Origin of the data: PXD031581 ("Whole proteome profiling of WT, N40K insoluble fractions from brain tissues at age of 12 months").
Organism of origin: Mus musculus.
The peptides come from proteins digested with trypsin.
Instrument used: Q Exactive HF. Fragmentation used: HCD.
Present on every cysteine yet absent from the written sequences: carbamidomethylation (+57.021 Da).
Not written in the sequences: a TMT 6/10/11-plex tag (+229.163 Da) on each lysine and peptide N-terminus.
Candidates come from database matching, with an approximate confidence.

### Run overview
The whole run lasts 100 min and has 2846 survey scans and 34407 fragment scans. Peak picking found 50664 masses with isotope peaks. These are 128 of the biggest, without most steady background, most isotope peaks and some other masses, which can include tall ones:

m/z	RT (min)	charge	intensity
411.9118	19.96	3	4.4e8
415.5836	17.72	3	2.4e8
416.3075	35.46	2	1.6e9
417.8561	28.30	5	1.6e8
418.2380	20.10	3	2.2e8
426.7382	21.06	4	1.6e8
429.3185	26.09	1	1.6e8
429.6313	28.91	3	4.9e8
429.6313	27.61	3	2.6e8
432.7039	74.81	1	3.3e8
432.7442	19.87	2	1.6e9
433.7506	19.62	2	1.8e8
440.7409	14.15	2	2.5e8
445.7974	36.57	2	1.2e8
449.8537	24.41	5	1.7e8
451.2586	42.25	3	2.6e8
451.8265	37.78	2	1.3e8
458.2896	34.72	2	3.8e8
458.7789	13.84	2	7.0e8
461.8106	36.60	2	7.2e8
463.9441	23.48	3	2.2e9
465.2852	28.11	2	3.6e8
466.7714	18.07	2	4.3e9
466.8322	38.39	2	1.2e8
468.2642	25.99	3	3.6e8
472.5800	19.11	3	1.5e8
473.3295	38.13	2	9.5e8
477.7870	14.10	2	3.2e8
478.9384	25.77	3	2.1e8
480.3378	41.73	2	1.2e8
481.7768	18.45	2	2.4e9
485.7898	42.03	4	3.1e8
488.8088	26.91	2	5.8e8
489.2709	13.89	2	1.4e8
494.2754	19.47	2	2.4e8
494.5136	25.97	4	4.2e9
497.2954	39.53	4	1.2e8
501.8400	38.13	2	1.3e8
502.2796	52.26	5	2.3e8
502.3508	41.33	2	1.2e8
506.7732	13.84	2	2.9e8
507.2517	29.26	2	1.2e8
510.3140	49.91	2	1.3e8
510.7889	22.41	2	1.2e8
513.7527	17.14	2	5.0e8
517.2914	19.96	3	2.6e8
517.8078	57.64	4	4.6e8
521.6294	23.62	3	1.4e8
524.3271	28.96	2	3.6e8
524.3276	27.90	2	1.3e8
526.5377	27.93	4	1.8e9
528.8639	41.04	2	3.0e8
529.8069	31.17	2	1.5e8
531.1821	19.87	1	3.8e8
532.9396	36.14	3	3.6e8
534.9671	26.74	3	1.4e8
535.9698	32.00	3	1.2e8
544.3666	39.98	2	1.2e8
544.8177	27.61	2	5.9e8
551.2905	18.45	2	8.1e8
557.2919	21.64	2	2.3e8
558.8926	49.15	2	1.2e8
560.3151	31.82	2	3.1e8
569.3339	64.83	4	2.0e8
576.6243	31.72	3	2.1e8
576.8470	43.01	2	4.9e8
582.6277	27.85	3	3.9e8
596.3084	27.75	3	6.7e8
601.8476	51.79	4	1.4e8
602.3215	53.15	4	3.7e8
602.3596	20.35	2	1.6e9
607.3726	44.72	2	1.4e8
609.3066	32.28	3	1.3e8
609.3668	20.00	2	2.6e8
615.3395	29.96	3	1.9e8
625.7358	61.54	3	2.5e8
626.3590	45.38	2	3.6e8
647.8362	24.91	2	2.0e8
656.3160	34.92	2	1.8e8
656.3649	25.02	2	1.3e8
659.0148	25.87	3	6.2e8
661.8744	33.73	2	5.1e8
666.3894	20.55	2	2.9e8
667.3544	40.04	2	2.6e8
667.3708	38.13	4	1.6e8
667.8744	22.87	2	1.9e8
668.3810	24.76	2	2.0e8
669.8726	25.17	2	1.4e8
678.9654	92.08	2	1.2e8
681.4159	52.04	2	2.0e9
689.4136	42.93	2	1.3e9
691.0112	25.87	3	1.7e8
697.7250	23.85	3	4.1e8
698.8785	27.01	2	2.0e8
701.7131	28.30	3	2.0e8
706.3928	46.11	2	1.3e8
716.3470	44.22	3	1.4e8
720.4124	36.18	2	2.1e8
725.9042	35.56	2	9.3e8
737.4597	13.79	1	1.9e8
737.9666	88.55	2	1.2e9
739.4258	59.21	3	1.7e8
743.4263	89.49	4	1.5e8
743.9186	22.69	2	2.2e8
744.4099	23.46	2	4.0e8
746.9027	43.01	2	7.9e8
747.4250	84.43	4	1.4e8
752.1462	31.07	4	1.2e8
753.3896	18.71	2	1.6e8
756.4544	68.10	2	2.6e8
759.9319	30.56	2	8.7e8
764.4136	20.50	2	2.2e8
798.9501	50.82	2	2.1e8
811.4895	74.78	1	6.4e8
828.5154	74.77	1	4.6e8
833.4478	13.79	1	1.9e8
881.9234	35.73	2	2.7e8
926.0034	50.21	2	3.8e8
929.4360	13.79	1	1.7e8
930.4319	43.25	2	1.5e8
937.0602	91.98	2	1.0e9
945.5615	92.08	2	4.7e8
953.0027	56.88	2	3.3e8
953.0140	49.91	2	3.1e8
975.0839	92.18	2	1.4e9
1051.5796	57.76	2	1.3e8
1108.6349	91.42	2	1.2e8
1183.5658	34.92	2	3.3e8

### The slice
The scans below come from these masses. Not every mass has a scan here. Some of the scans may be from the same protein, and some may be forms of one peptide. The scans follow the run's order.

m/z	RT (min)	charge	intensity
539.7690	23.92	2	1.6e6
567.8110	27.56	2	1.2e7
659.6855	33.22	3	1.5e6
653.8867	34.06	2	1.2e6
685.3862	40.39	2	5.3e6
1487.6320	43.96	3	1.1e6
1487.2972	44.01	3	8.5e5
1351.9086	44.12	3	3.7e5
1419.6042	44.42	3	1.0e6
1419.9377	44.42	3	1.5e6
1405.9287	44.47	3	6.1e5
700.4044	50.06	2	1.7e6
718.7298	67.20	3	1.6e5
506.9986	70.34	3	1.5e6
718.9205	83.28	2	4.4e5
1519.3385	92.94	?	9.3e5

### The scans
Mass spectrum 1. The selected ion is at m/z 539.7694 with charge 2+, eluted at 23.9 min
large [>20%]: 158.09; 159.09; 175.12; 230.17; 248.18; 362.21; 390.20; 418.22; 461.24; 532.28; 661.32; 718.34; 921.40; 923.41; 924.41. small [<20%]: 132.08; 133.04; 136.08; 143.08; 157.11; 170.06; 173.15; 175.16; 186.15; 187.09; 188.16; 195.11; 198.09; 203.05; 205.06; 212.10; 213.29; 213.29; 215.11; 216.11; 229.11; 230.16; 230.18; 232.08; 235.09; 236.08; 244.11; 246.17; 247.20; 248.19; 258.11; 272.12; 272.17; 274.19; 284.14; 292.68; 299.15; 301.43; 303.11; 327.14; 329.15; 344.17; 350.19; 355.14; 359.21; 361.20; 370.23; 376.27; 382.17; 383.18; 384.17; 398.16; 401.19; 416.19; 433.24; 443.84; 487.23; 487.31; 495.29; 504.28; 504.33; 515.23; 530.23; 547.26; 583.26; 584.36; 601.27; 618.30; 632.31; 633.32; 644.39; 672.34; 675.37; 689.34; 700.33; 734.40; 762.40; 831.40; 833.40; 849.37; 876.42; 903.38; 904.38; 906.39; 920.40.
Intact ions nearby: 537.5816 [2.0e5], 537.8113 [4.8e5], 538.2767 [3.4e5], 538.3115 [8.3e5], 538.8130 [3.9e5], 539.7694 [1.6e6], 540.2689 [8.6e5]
Top candidate: CAAEGWR
Confidence: almost certain
Peak assignments:
y1	175.12
y2	361.20
y3	418.22
y4	547.26
y5	618.30
y6	689.34
b1	390.20
b2	461.24
b3	532.28
b4	661.32
b5	718.34
y1-H2O	157.11
y1-NH3	158.09
y2-NH3	344.17
y3-NH3	401.19
y4-NH3	530.23
y5-NH3	601.27
b5-H2O	700.33
a1	362.21
a2	433.24
a3	504.28
a4	633.32
int AA	143.08
int GW-CO	216.11
int GW	244.11
int AEG	258.11
int AAE	272.12
int AAEG	329.15
immonium C(cam)	133.04
immonium W	159.09
cleaved tag	230.17

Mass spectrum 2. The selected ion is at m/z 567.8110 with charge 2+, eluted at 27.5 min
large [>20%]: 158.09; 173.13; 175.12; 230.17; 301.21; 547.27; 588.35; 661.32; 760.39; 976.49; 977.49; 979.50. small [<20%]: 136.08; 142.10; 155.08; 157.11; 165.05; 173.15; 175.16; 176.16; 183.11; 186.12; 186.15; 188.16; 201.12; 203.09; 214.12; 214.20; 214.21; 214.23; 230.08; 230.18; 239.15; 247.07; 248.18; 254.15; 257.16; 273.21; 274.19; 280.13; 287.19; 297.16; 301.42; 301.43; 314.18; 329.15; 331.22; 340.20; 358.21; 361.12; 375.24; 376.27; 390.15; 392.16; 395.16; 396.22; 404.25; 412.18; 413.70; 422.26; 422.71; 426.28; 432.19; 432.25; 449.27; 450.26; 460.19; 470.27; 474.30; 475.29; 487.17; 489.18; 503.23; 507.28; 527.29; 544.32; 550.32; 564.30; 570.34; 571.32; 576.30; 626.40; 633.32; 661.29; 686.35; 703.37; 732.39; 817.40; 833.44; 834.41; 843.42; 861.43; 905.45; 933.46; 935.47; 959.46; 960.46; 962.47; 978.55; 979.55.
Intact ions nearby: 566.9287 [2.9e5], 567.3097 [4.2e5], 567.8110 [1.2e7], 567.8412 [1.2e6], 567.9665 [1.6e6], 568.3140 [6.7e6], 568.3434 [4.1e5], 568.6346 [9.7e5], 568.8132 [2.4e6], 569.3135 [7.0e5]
Top candidate: AMDNVTVR
Confidence: almost certain
Peak assignments:
y1	175.12
y2	274.19
y3	375.24
y4	474.30
y5	588.35
y6	703.37
y7	834.41
b1	301.21
b2	432.25
b3	547.27
b4	661.32
b5	760.39
b6	861.43
y1-H2O	157.11
y1-NH3	158.09
y2-NH3	257.16
y3-NH3	358.21
y5-H2O	570.34
y5-NH3	571.32
y6-NH3	686.35
b6-H2O	843.42
a1	273.21
a2	404.25
a4	633.32
a5	732.39
a6	833.44
int VT-CO	173.13
int VT-H2O	183.11
int NV-CO	186.12
int VT	201.12
int NV	214.12
int DN	230.08
int MD	247.07
int DNV	329.15
int MDN	361.12
int MDNV	460.19
cleaved tag	230.17

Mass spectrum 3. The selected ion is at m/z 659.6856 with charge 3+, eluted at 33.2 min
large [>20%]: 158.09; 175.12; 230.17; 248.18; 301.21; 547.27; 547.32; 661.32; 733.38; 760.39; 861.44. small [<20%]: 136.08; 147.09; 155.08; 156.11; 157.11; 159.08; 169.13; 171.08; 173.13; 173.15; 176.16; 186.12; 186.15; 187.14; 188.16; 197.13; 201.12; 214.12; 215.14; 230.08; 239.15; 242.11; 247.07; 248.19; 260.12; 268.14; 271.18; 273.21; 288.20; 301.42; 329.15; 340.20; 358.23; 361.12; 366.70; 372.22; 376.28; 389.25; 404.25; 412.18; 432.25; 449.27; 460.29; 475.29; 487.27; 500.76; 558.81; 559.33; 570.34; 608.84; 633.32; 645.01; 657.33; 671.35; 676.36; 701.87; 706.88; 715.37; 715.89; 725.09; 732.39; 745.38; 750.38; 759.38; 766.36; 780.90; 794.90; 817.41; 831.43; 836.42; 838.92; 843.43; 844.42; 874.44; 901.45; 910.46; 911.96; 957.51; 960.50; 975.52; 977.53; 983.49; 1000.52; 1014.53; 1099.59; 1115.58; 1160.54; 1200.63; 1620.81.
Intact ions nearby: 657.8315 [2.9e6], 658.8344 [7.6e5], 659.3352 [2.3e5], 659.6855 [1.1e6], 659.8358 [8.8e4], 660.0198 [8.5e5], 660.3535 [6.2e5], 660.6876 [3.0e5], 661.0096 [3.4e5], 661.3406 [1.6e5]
Compared with scan 2, the neutral mass is about 842.43 Da heavier. The peaks in common include that scan's b1, b2, b3, b4, b5, b6 and y1.
Top candidate: AMDNVTVRQGESATLR
Confidence: almost certain
Peak assignments:
y1	175.12
y2	288.20
y3	389.25
y4	460.29
y5	547.32
y6	676.36
y7	733.38
y13++	715.89
y15++	838.92
b1	301.21
b2	432.25
b3	547.27
b4	661.32
b5	760.39
b6	861.44
b7	960.50
b8++	558.81
b12++	759.38
b13++	794.90
y1-H2O	157.11
y1-NH3	158.09
y2-NH3	271.18
y3-NH3	372.22
y3-H2O++	186.12
y7-H2O	715.37
y9-NH3	1000.52
y9-NH3++	500.76
y11-NH3	1200.63
y13-H2O++	706.88
b6-H2O	843.43
b8-NH3	1099.59
b12-H2O++	750.38
b14-H2O++	836.42
a1	273.21
a2	404.25
a4	633.32
a5	732.39
int SA	159.08
int VT-CO	173.13
int TL-CO	187.14
int TL-H2O	197.13
int VT	201.12
int NV	214.12
int TL	215.14
int DN	230.08
int SAT-H2O	242.11
int MD	247.07
int SAT	260.12
int DNV	329.15
int MDN	361.12
cleaved tag	230.17

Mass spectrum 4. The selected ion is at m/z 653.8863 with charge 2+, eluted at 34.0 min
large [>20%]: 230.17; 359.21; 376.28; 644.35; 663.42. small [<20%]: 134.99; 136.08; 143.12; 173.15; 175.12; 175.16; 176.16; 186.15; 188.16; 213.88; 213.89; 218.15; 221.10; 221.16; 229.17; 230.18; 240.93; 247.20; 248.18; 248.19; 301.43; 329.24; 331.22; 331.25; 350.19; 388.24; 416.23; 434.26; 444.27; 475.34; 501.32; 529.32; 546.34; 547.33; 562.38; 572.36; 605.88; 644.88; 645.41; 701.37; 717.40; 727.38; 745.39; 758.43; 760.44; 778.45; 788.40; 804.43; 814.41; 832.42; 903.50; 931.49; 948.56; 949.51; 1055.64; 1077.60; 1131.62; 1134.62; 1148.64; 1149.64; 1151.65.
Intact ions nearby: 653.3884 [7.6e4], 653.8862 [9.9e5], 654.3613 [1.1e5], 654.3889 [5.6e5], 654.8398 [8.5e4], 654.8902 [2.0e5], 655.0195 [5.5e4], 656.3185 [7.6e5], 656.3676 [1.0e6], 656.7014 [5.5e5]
Top candidate: EGLDTSVK
Confidence: almost certain
Peak assignments:
y1	376.28
y2	475.34
y3	562.38
y4	663.42
y5	778.45
y7	948.56
b1	359.21
b2	416.23
b3	529.32
b4	644.35
b5	745.39
b6	832.42
b7	931.49
y4-H2O	645.41
y5-H2O	760.44
b5-H2O	727.38
b6-H2O	814.41
a1	331.22
a2	388.24
a3	501.32
a5	717.40
a6	804.43
a7	903.50
prec-H2O++	644.88
cleaved tag	230.17

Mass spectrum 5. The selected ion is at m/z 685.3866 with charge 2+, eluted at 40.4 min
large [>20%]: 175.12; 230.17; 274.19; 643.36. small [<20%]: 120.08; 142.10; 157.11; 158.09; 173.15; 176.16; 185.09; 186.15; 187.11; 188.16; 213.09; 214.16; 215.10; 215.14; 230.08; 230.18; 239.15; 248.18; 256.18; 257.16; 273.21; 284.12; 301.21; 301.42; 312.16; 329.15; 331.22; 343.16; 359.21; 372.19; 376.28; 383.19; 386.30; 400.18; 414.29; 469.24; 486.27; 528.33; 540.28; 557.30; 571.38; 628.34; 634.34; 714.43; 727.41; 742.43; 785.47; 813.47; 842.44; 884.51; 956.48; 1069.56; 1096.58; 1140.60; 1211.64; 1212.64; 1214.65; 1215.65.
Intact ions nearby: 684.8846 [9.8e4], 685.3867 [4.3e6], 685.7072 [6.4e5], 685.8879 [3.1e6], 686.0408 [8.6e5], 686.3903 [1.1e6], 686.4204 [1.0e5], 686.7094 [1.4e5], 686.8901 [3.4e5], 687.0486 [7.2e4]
Top candidate: ALNDVAAPDVR
Confidence: almost certain
Peak assignments:
y1	175.12
y2	274.19
y4	486.27
y5	557.30
y6	628.34
y7	727.41
y8	842.44
y9	956.48
y10	1069.56
b1	301.21
b2	414.29
b3	528.33
b4	643.36
b5	742.43
b6	813.47
b7	884.51
b9	1096.58
y1-H2O	157.11
y1-NH3	158.09
y2-H2O	256.18
y2-NH3	257.16
y3-NH3	372.19
y4-NH3	469.24
y5-NH3	540.28
a1	273.21
a2	386.30
a5	714.43
a6	785.47
int PD-CO	185.09
int DV-CO	187.11
int PD	213.09
int DV	215.10
int ND	230.08
int APD	284.12
int PDV	312.16
int NDV	329.15
int LND	343.16
int APDV	383.19
int NDVA	400.18
cleaved tag	230.17

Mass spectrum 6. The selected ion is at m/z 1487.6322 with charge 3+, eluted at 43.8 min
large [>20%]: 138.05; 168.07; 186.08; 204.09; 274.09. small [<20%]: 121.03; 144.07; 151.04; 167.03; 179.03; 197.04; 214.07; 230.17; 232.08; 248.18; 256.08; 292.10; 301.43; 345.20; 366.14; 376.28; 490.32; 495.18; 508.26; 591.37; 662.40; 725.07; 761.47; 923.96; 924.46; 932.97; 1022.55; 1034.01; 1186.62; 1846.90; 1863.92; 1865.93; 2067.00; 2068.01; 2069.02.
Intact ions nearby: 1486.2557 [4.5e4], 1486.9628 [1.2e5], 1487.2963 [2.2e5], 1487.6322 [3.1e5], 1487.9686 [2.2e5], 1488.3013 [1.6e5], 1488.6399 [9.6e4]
Top candidate: DYGNYTCVATNK with an N-glycan of about 2596 Da, composition not settled, taking the precursor as the M+1 isotope peak
Confidence: highly likely
Peak assignments:
y1	376.28
y2	490.32
y3	591.37
y4	662.40
y5	761.47
y7	1022.55
b1	345.20
b2	508.26
oxonium HexNAc fragment	138.05
oxonium HexNAc fragment	144.07
oxonium HexNAc-2H2O	168.07
oxonium HexNAc-H2O	186.08
oxonium HexNAc	204.09
oxonium NeuAc-H2O	274.09
oxonium NeuAc	292.10
oxonium HexHexNAc	366.14
Y1++	1034.01
Y0	1863.92
Y1	2067.00
cleaved tag	230.17

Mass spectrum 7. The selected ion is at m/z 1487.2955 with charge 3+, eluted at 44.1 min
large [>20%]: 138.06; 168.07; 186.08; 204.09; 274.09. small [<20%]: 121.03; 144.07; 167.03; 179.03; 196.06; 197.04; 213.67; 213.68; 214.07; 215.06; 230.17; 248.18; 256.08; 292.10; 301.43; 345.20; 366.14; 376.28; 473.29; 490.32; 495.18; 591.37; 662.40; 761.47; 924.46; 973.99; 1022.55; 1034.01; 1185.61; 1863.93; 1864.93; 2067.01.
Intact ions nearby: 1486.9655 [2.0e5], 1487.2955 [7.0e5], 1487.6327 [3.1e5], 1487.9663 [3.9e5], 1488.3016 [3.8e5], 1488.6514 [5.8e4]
Top candidate: DYGNYTCVATNK with an N-glycan of about 2596 Da, composition not settled
Confidence: highly likely
Peak assignments:
y1	376.28
y2	490.32
y3	591.37
y4	662.40
y5	761.47
y7	1022.55
y8	1185.61
b1	345.20
y2-NH3	473.29
oxonium HexNAc fragment	138.06
oxonium HexNAc fragment	144.07
oxonium HexNAc-2H2O	168.07
oxonium HexNAc-H2O	186.08
oxonium HexNAc	204.09
oxonium NeuAc-H2O	274.09
oxonium NeuAc	292.10
oxonium HexHexNAc	366.14
Y1++	1034.01
Y0	1863.93
Y1	2067.01
cleaved tag	230.17

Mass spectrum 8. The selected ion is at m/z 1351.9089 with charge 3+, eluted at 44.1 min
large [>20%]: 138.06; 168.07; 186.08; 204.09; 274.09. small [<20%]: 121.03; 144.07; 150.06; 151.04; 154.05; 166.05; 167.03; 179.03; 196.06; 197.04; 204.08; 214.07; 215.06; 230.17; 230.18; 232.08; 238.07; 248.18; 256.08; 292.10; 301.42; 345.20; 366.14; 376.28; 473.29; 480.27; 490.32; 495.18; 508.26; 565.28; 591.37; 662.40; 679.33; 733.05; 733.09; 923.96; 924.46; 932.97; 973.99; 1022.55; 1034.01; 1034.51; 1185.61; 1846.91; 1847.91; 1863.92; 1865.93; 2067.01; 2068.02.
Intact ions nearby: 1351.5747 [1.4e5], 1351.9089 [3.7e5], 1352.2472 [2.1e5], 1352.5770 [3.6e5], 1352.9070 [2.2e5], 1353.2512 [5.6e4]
Top candidate: DYGNYTCVATNK carrying about 2190 Da of N-glycan of unsettled composition
Confidence: highly likely
Peak assignments:
y1	376.28
y2	490.32
y3	591.37
y4	662.40
y7	1022.55
y8	1185.61
b1	345.20
b2	508.26
b3	565.28
b4	679.33
y2-NH3	473.29
a2	480.27
oxonium HexNAc fragment	138.06
oxonium HexNAc fragment	144.07
oxonium HexNAc-2H2O	168.07
oxonium HexNAc-H2O	186.08
oxonium HexNAc	204.09
oxonium NeuAc-H2O	274.09
oxonium NeuAc	292.10
oxonium HexHexNAc	366.14
Y1++	1034.01
Y0	1863.92
Y1	2067.01
cleaved tag	230.17
Y1++ 13C	1034.51
Y1 13C	2068.02

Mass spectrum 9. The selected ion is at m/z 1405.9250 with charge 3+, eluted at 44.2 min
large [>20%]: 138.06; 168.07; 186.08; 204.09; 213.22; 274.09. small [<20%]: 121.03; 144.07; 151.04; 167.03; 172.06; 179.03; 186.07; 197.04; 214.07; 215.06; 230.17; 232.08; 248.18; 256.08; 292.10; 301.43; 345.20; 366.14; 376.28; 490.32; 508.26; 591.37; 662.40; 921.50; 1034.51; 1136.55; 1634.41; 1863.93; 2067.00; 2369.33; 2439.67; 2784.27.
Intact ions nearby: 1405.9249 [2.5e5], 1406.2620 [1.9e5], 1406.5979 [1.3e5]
Top candidate: DYGNYTCVATNK carrying about 2352 Da of N-glycan of unsettled composition
Confidence: highly likely
Peak assignments:
y1	376.28
y2	490.32
y3	591.37
y4	662.40
y6	921.50
b1	345.20
b2	508.26
oxonium HexNAc fragment	138.06
oxonium HexNAc fragment	144.07
oxonium HexNAc-2H2O	168.07
oxonium HexNAc-H2O	186.08
oxonium HexNAc	204.09
oxonium NeuAc-H2O	274.09
oxonium NeuAc	292.10
oxonium HexHexNAc	366.14
Y0	1863.93
Y1	2067.00
cleaved tag	230.17

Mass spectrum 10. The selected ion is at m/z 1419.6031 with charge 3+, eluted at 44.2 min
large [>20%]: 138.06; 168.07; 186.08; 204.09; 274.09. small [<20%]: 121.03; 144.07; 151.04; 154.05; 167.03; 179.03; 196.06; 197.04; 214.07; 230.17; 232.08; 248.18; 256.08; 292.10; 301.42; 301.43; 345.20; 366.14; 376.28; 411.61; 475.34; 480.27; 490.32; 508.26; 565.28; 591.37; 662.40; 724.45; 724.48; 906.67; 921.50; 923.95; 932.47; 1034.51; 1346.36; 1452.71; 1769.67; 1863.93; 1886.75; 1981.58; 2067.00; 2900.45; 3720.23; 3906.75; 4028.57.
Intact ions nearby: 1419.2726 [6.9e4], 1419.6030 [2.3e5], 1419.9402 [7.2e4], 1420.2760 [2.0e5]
Top candidate: DYGNYTCVATNK carrying about 2393 Da of N-glycan of unsettled composition
Confidence: highly likely
Peak assignments:
y1	376.28
y2	490.32
y3	591.37
y4	662.40
y6	921.50
b1	345.20
b2	508.26
b3	565.28
a2	480.27
oxonium HexNAc fragment	138.06
oxonium HexNAc fragment	144.07
oxonium HexNAc-2H2O	168.07
oxonium HexNAc-H2O	186.08
oxonium HexNAc	204.09
oxonium NeuAc-H2O	274.09
oxonium NeuAc	292.10
oxonium HexHexNAc	366.14
Y0++	932.47
Y0	1863.93
Y1	2067.00
cleaved tag	230.17

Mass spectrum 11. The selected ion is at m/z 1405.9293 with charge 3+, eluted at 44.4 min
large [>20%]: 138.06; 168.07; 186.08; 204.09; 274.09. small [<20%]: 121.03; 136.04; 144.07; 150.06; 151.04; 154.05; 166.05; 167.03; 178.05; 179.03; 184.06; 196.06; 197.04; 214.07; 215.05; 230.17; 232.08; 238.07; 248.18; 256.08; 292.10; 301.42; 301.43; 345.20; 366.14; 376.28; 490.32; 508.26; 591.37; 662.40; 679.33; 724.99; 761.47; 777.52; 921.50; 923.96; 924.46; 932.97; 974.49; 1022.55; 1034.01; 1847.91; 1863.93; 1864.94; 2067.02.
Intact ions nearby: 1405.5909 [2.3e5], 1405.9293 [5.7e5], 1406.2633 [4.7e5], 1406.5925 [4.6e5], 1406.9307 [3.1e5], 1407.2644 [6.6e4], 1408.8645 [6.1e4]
Top candidate: DYGNYTCVATNK plus an N-glycan near 2352 Da; its composition is open
Confidence: highly likely
Peak assignments:
y1	376.28
y2	490.32
y3	591.37
y4	662.40
y5	761.47
y6	921.50
y7	1022.55
b1	345.20
b2	508.26
b4	679.33
oxonium HexNAc fragment	138.06
oxonium HexNAc fragment	144.07
oxonium HexNAc-2H2O	168.07
oxonium HexNAc-H2O	186.08
oxonium HexNAc	204.09
oxonium NeuAc-H2O	274.09
oxonium NeuAc	292.10
oxonium HexHexNAc	366.14
Y1++	1034.01
Y0	1863.93
Y1	2067.02
cleaved tag	230.17
Y0 13C	1864.94

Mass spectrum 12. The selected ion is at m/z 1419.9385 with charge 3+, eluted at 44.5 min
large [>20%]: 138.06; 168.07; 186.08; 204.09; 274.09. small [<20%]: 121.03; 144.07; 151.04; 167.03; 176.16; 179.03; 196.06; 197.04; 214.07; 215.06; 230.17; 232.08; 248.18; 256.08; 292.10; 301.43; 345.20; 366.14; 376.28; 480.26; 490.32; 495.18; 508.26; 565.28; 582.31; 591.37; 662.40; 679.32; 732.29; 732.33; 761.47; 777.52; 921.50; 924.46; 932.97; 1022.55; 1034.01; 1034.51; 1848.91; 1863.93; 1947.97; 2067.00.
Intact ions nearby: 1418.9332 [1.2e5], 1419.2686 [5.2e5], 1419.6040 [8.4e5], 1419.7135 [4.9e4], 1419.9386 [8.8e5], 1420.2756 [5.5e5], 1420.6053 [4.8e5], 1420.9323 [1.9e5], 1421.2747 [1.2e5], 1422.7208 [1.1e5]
Top candidate: DYGNYTCVATNK plus an N-glycan near 2394 Da; its composition is open
Confidence: highly likely
Peak assignments:
y1	376.28
y2	490.32
y3	591.37
y4	662.40
y5	761.47
y6	921.50
y7	1022.55
b1	345.20
b2	508.26
b3	565.28
b4	679.32
a2	480.26
oxonium HexNAc fragment	138.06
oxonium HexNAc fragment	144.07
oxonium HexNAc-2H2O	168.07
oxonium HexNAc-H2O	186.08
oxonium HexNAc	204.09
oxonium HexHexNAc	366.14
Y1++	1034.01
Y0	1863.93
Y1	2067.00
cleaved tag	230.17
Y1++ 13C	1034.51

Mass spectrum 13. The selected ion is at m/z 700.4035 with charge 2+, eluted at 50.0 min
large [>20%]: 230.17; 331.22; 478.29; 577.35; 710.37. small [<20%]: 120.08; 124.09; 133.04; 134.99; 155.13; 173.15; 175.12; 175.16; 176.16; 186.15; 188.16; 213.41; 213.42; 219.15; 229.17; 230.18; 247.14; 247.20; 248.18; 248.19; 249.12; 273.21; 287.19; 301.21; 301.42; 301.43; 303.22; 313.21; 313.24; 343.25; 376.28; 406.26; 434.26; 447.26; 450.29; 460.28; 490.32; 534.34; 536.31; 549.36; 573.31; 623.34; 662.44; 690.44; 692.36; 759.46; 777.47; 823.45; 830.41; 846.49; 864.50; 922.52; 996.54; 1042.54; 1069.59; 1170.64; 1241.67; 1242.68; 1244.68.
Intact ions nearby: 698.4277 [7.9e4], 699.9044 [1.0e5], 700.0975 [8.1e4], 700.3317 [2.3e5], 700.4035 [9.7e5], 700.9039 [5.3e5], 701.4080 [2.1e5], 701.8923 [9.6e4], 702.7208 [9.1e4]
Top candidate: TFVLSSCK
Confidence: almost certain
Peak assignments:
y1	376.28
y2	536.31
y3	623.34
y4	710.37
y5	823.45
y6	922.52
y7	1069.59
b1	331.22
b2	478.29
b3	577.35
b4	690.44
b5	777.47
b6	864.50
y4-H2O	692.36
b2-H2O	460.28
b5-H2O	759.46
b6-H2O	846.49
a1	303.22
a2	450.29
a3	549.36
a4	662.44
int FV-CO	219.15
int FV	247.14
int FVLS	447.26
immonium F	120.08
immonium C(cam)	133.04
cleaved tag	230.17

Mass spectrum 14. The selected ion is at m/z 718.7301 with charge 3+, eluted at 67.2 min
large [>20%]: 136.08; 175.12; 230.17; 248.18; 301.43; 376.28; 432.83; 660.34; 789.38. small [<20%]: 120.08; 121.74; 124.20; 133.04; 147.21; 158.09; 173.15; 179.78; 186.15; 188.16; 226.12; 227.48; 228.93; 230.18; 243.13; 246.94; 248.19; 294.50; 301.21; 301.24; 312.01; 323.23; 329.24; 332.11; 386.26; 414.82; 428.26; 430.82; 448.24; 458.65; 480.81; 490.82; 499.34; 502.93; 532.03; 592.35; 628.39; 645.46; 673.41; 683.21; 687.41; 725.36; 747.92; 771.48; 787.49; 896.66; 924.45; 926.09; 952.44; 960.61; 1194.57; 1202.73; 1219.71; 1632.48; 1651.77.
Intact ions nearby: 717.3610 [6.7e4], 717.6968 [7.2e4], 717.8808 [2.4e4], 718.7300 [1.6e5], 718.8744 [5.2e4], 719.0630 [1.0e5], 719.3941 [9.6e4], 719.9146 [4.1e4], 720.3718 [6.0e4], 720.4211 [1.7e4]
Top candidate: VSEDEYLEISDIKR
Confidence: almost certain
Peak assignments:
y1	175.12
y3	645.46
y3++	323.23
y6	960.61
y6++	480.81
y8	1202.73
y10++	747.92
b1	329.24
b4	660.34
b5	789.38
b6	952.44
b8	1194.57
y1-NH3	158.09
a1	301.24
a6	924.45
int SED	332.11
int SDIK	673.41
immonium Y	136.08
cleaved tag	230.17

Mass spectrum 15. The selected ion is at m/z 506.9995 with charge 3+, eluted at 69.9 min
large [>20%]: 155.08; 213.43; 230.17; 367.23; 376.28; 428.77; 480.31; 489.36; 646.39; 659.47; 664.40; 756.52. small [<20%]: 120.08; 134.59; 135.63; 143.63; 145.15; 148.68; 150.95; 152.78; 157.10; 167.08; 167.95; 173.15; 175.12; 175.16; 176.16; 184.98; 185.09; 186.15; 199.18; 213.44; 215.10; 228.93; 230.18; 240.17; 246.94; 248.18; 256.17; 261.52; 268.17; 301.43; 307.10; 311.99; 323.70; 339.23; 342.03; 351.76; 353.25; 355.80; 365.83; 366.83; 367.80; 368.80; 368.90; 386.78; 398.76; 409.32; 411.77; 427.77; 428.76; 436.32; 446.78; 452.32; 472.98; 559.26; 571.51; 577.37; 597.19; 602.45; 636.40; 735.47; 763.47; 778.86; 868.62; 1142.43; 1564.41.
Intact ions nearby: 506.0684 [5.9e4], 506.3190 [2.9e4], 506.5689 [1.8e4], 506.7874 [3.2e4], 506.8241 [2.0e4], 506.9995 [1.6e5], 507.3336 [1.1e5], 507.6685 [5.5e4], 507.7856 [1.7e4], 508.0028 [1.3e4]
Top candidate: HLPSVPGLLK
Confidence: almost certain
Peak assignments:
y1	376.28
y2	489.36
y3	602.45
y4	659.47
y5	756.52
b1	367.23
b2	480.31
b3	577.37
b4	664.40
b5	763.47
b4-H2O	646.39
b4-H2O++	323.70
a1	339.23
a2	452.32
a4	636.40
a5	735.47
int PG	155.08
int PS-CO	157.10
int PS-H2O	167.08
int PS	185.09
int PGL	268.17
cleaved tag	230.17

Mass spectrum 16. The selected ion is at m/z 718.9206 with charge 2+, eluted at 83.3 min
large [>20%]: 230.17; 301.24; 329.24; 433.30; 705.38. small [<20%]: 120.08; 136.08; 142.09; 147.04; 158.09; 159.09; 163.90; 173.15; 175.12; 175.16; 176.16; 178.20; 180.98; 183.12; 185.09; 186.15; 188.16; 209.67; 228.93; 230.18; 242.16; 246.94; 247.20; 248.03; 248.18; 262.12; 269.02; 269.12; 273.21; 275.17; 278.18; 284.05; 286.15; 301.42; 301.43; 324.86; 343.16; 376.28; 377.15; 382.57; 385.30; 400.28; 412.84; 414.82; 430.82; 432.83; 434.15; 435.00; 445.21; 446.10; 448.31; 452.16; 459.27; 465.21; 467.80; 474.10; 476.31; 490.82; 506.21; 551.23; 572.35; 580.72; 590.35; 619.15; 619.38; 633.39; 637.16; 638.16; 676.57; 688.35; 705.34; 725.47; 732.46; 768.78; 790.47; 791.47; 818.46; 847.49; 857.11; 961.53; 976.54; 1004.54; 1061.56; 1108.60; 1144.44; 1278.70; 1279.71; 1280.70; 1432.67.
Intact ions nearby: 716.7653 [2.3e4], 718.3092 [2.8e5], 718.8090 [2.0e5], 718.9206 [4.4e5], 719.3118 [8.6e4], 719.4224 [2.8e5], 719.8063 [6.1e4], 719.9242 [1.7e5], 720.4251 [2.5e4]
Top candidate: VFNDLWGK
Confidence: almost certain
Peak assignments:
y1	376.28
y2	433.30
y3	619.38
y4	732.46
y5	847.49
y6	961.53
y7	1108.60
b1	329.24
b2	476.31
b3	590.35
b4	705.38
b5	818.46
b6	1004.54
b7	1061.56
b4-NH3	688.35
a1	301.24
a2	448.31
a5	790.47
a6	976.54
int NDL	343.16
int FND	377.15
immonium F	120.08
immonium W	159.09
cleaved tag	230.17

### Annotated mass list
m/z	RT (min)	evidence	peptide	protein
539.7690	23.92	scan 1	CAAEGWR	Camsap1
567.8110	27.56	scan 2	AMDNVTVR	Opcml
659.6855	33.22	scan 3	AMDNVTVRQGESATLR	Opcml
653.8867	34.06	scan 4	EGLDTSVK	Camsap1
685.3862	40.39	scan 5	ALNDVAAPDVR	Opcml
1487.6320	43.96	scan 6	DYGNYTCVATNK plus an N-glycan near 2596 Da; its composition is open, taking the precursor as the M+1 isotope peak	Opcml
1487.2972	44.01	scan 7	DYGNYTCVATNK plus an N-glycan near 2596 Da; its composition is open	Opcml
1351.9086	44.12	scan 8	DYGNYTCVATNK, glycosylated (about 2190 Da of glycan, composition uncertain)	Opcml
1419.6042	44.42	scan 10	DYGNYTCVATNK plus an N-glycan near 2393 Da; its composition is open	Opcml
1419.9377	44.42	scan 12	DYGNYTCVATNK with an N-glycan of about 2394 Da, composition not settled	Opcml
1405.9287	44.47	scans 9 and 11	DYGNYTCVATNK with an N-glycan of about 2352 Da, composition not settled	Opcml
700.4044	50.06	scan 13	TFVLSSCK	Camsap1
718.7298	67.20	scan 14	VSEDEYLEISDIKR	Opcml
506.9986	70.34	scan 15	HLPSVPGLLK	Maob
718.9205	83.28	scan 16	VFNDLWGK	Nos1
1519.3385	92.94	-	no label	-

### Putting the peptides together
- Scans 1, 4 and 13: 3 peptides of Calmodulin-regulated spectrin-associated protein 1 (Camsap1, A2AHC3). These scans cover residues 8-14, 1160-1167 and 1180-1187 of its 1581 residues.
- Scans 2, 3, 5, 6, 7, 8, 9, 10, 11, 12 and 14: 5 peptides of Opioid binding protein/cell adhesion molecule-like (Opcml, G5E8G3). These scans cover residues 41-56, 181-194, 204-214 and 290-301 of its 345 residues.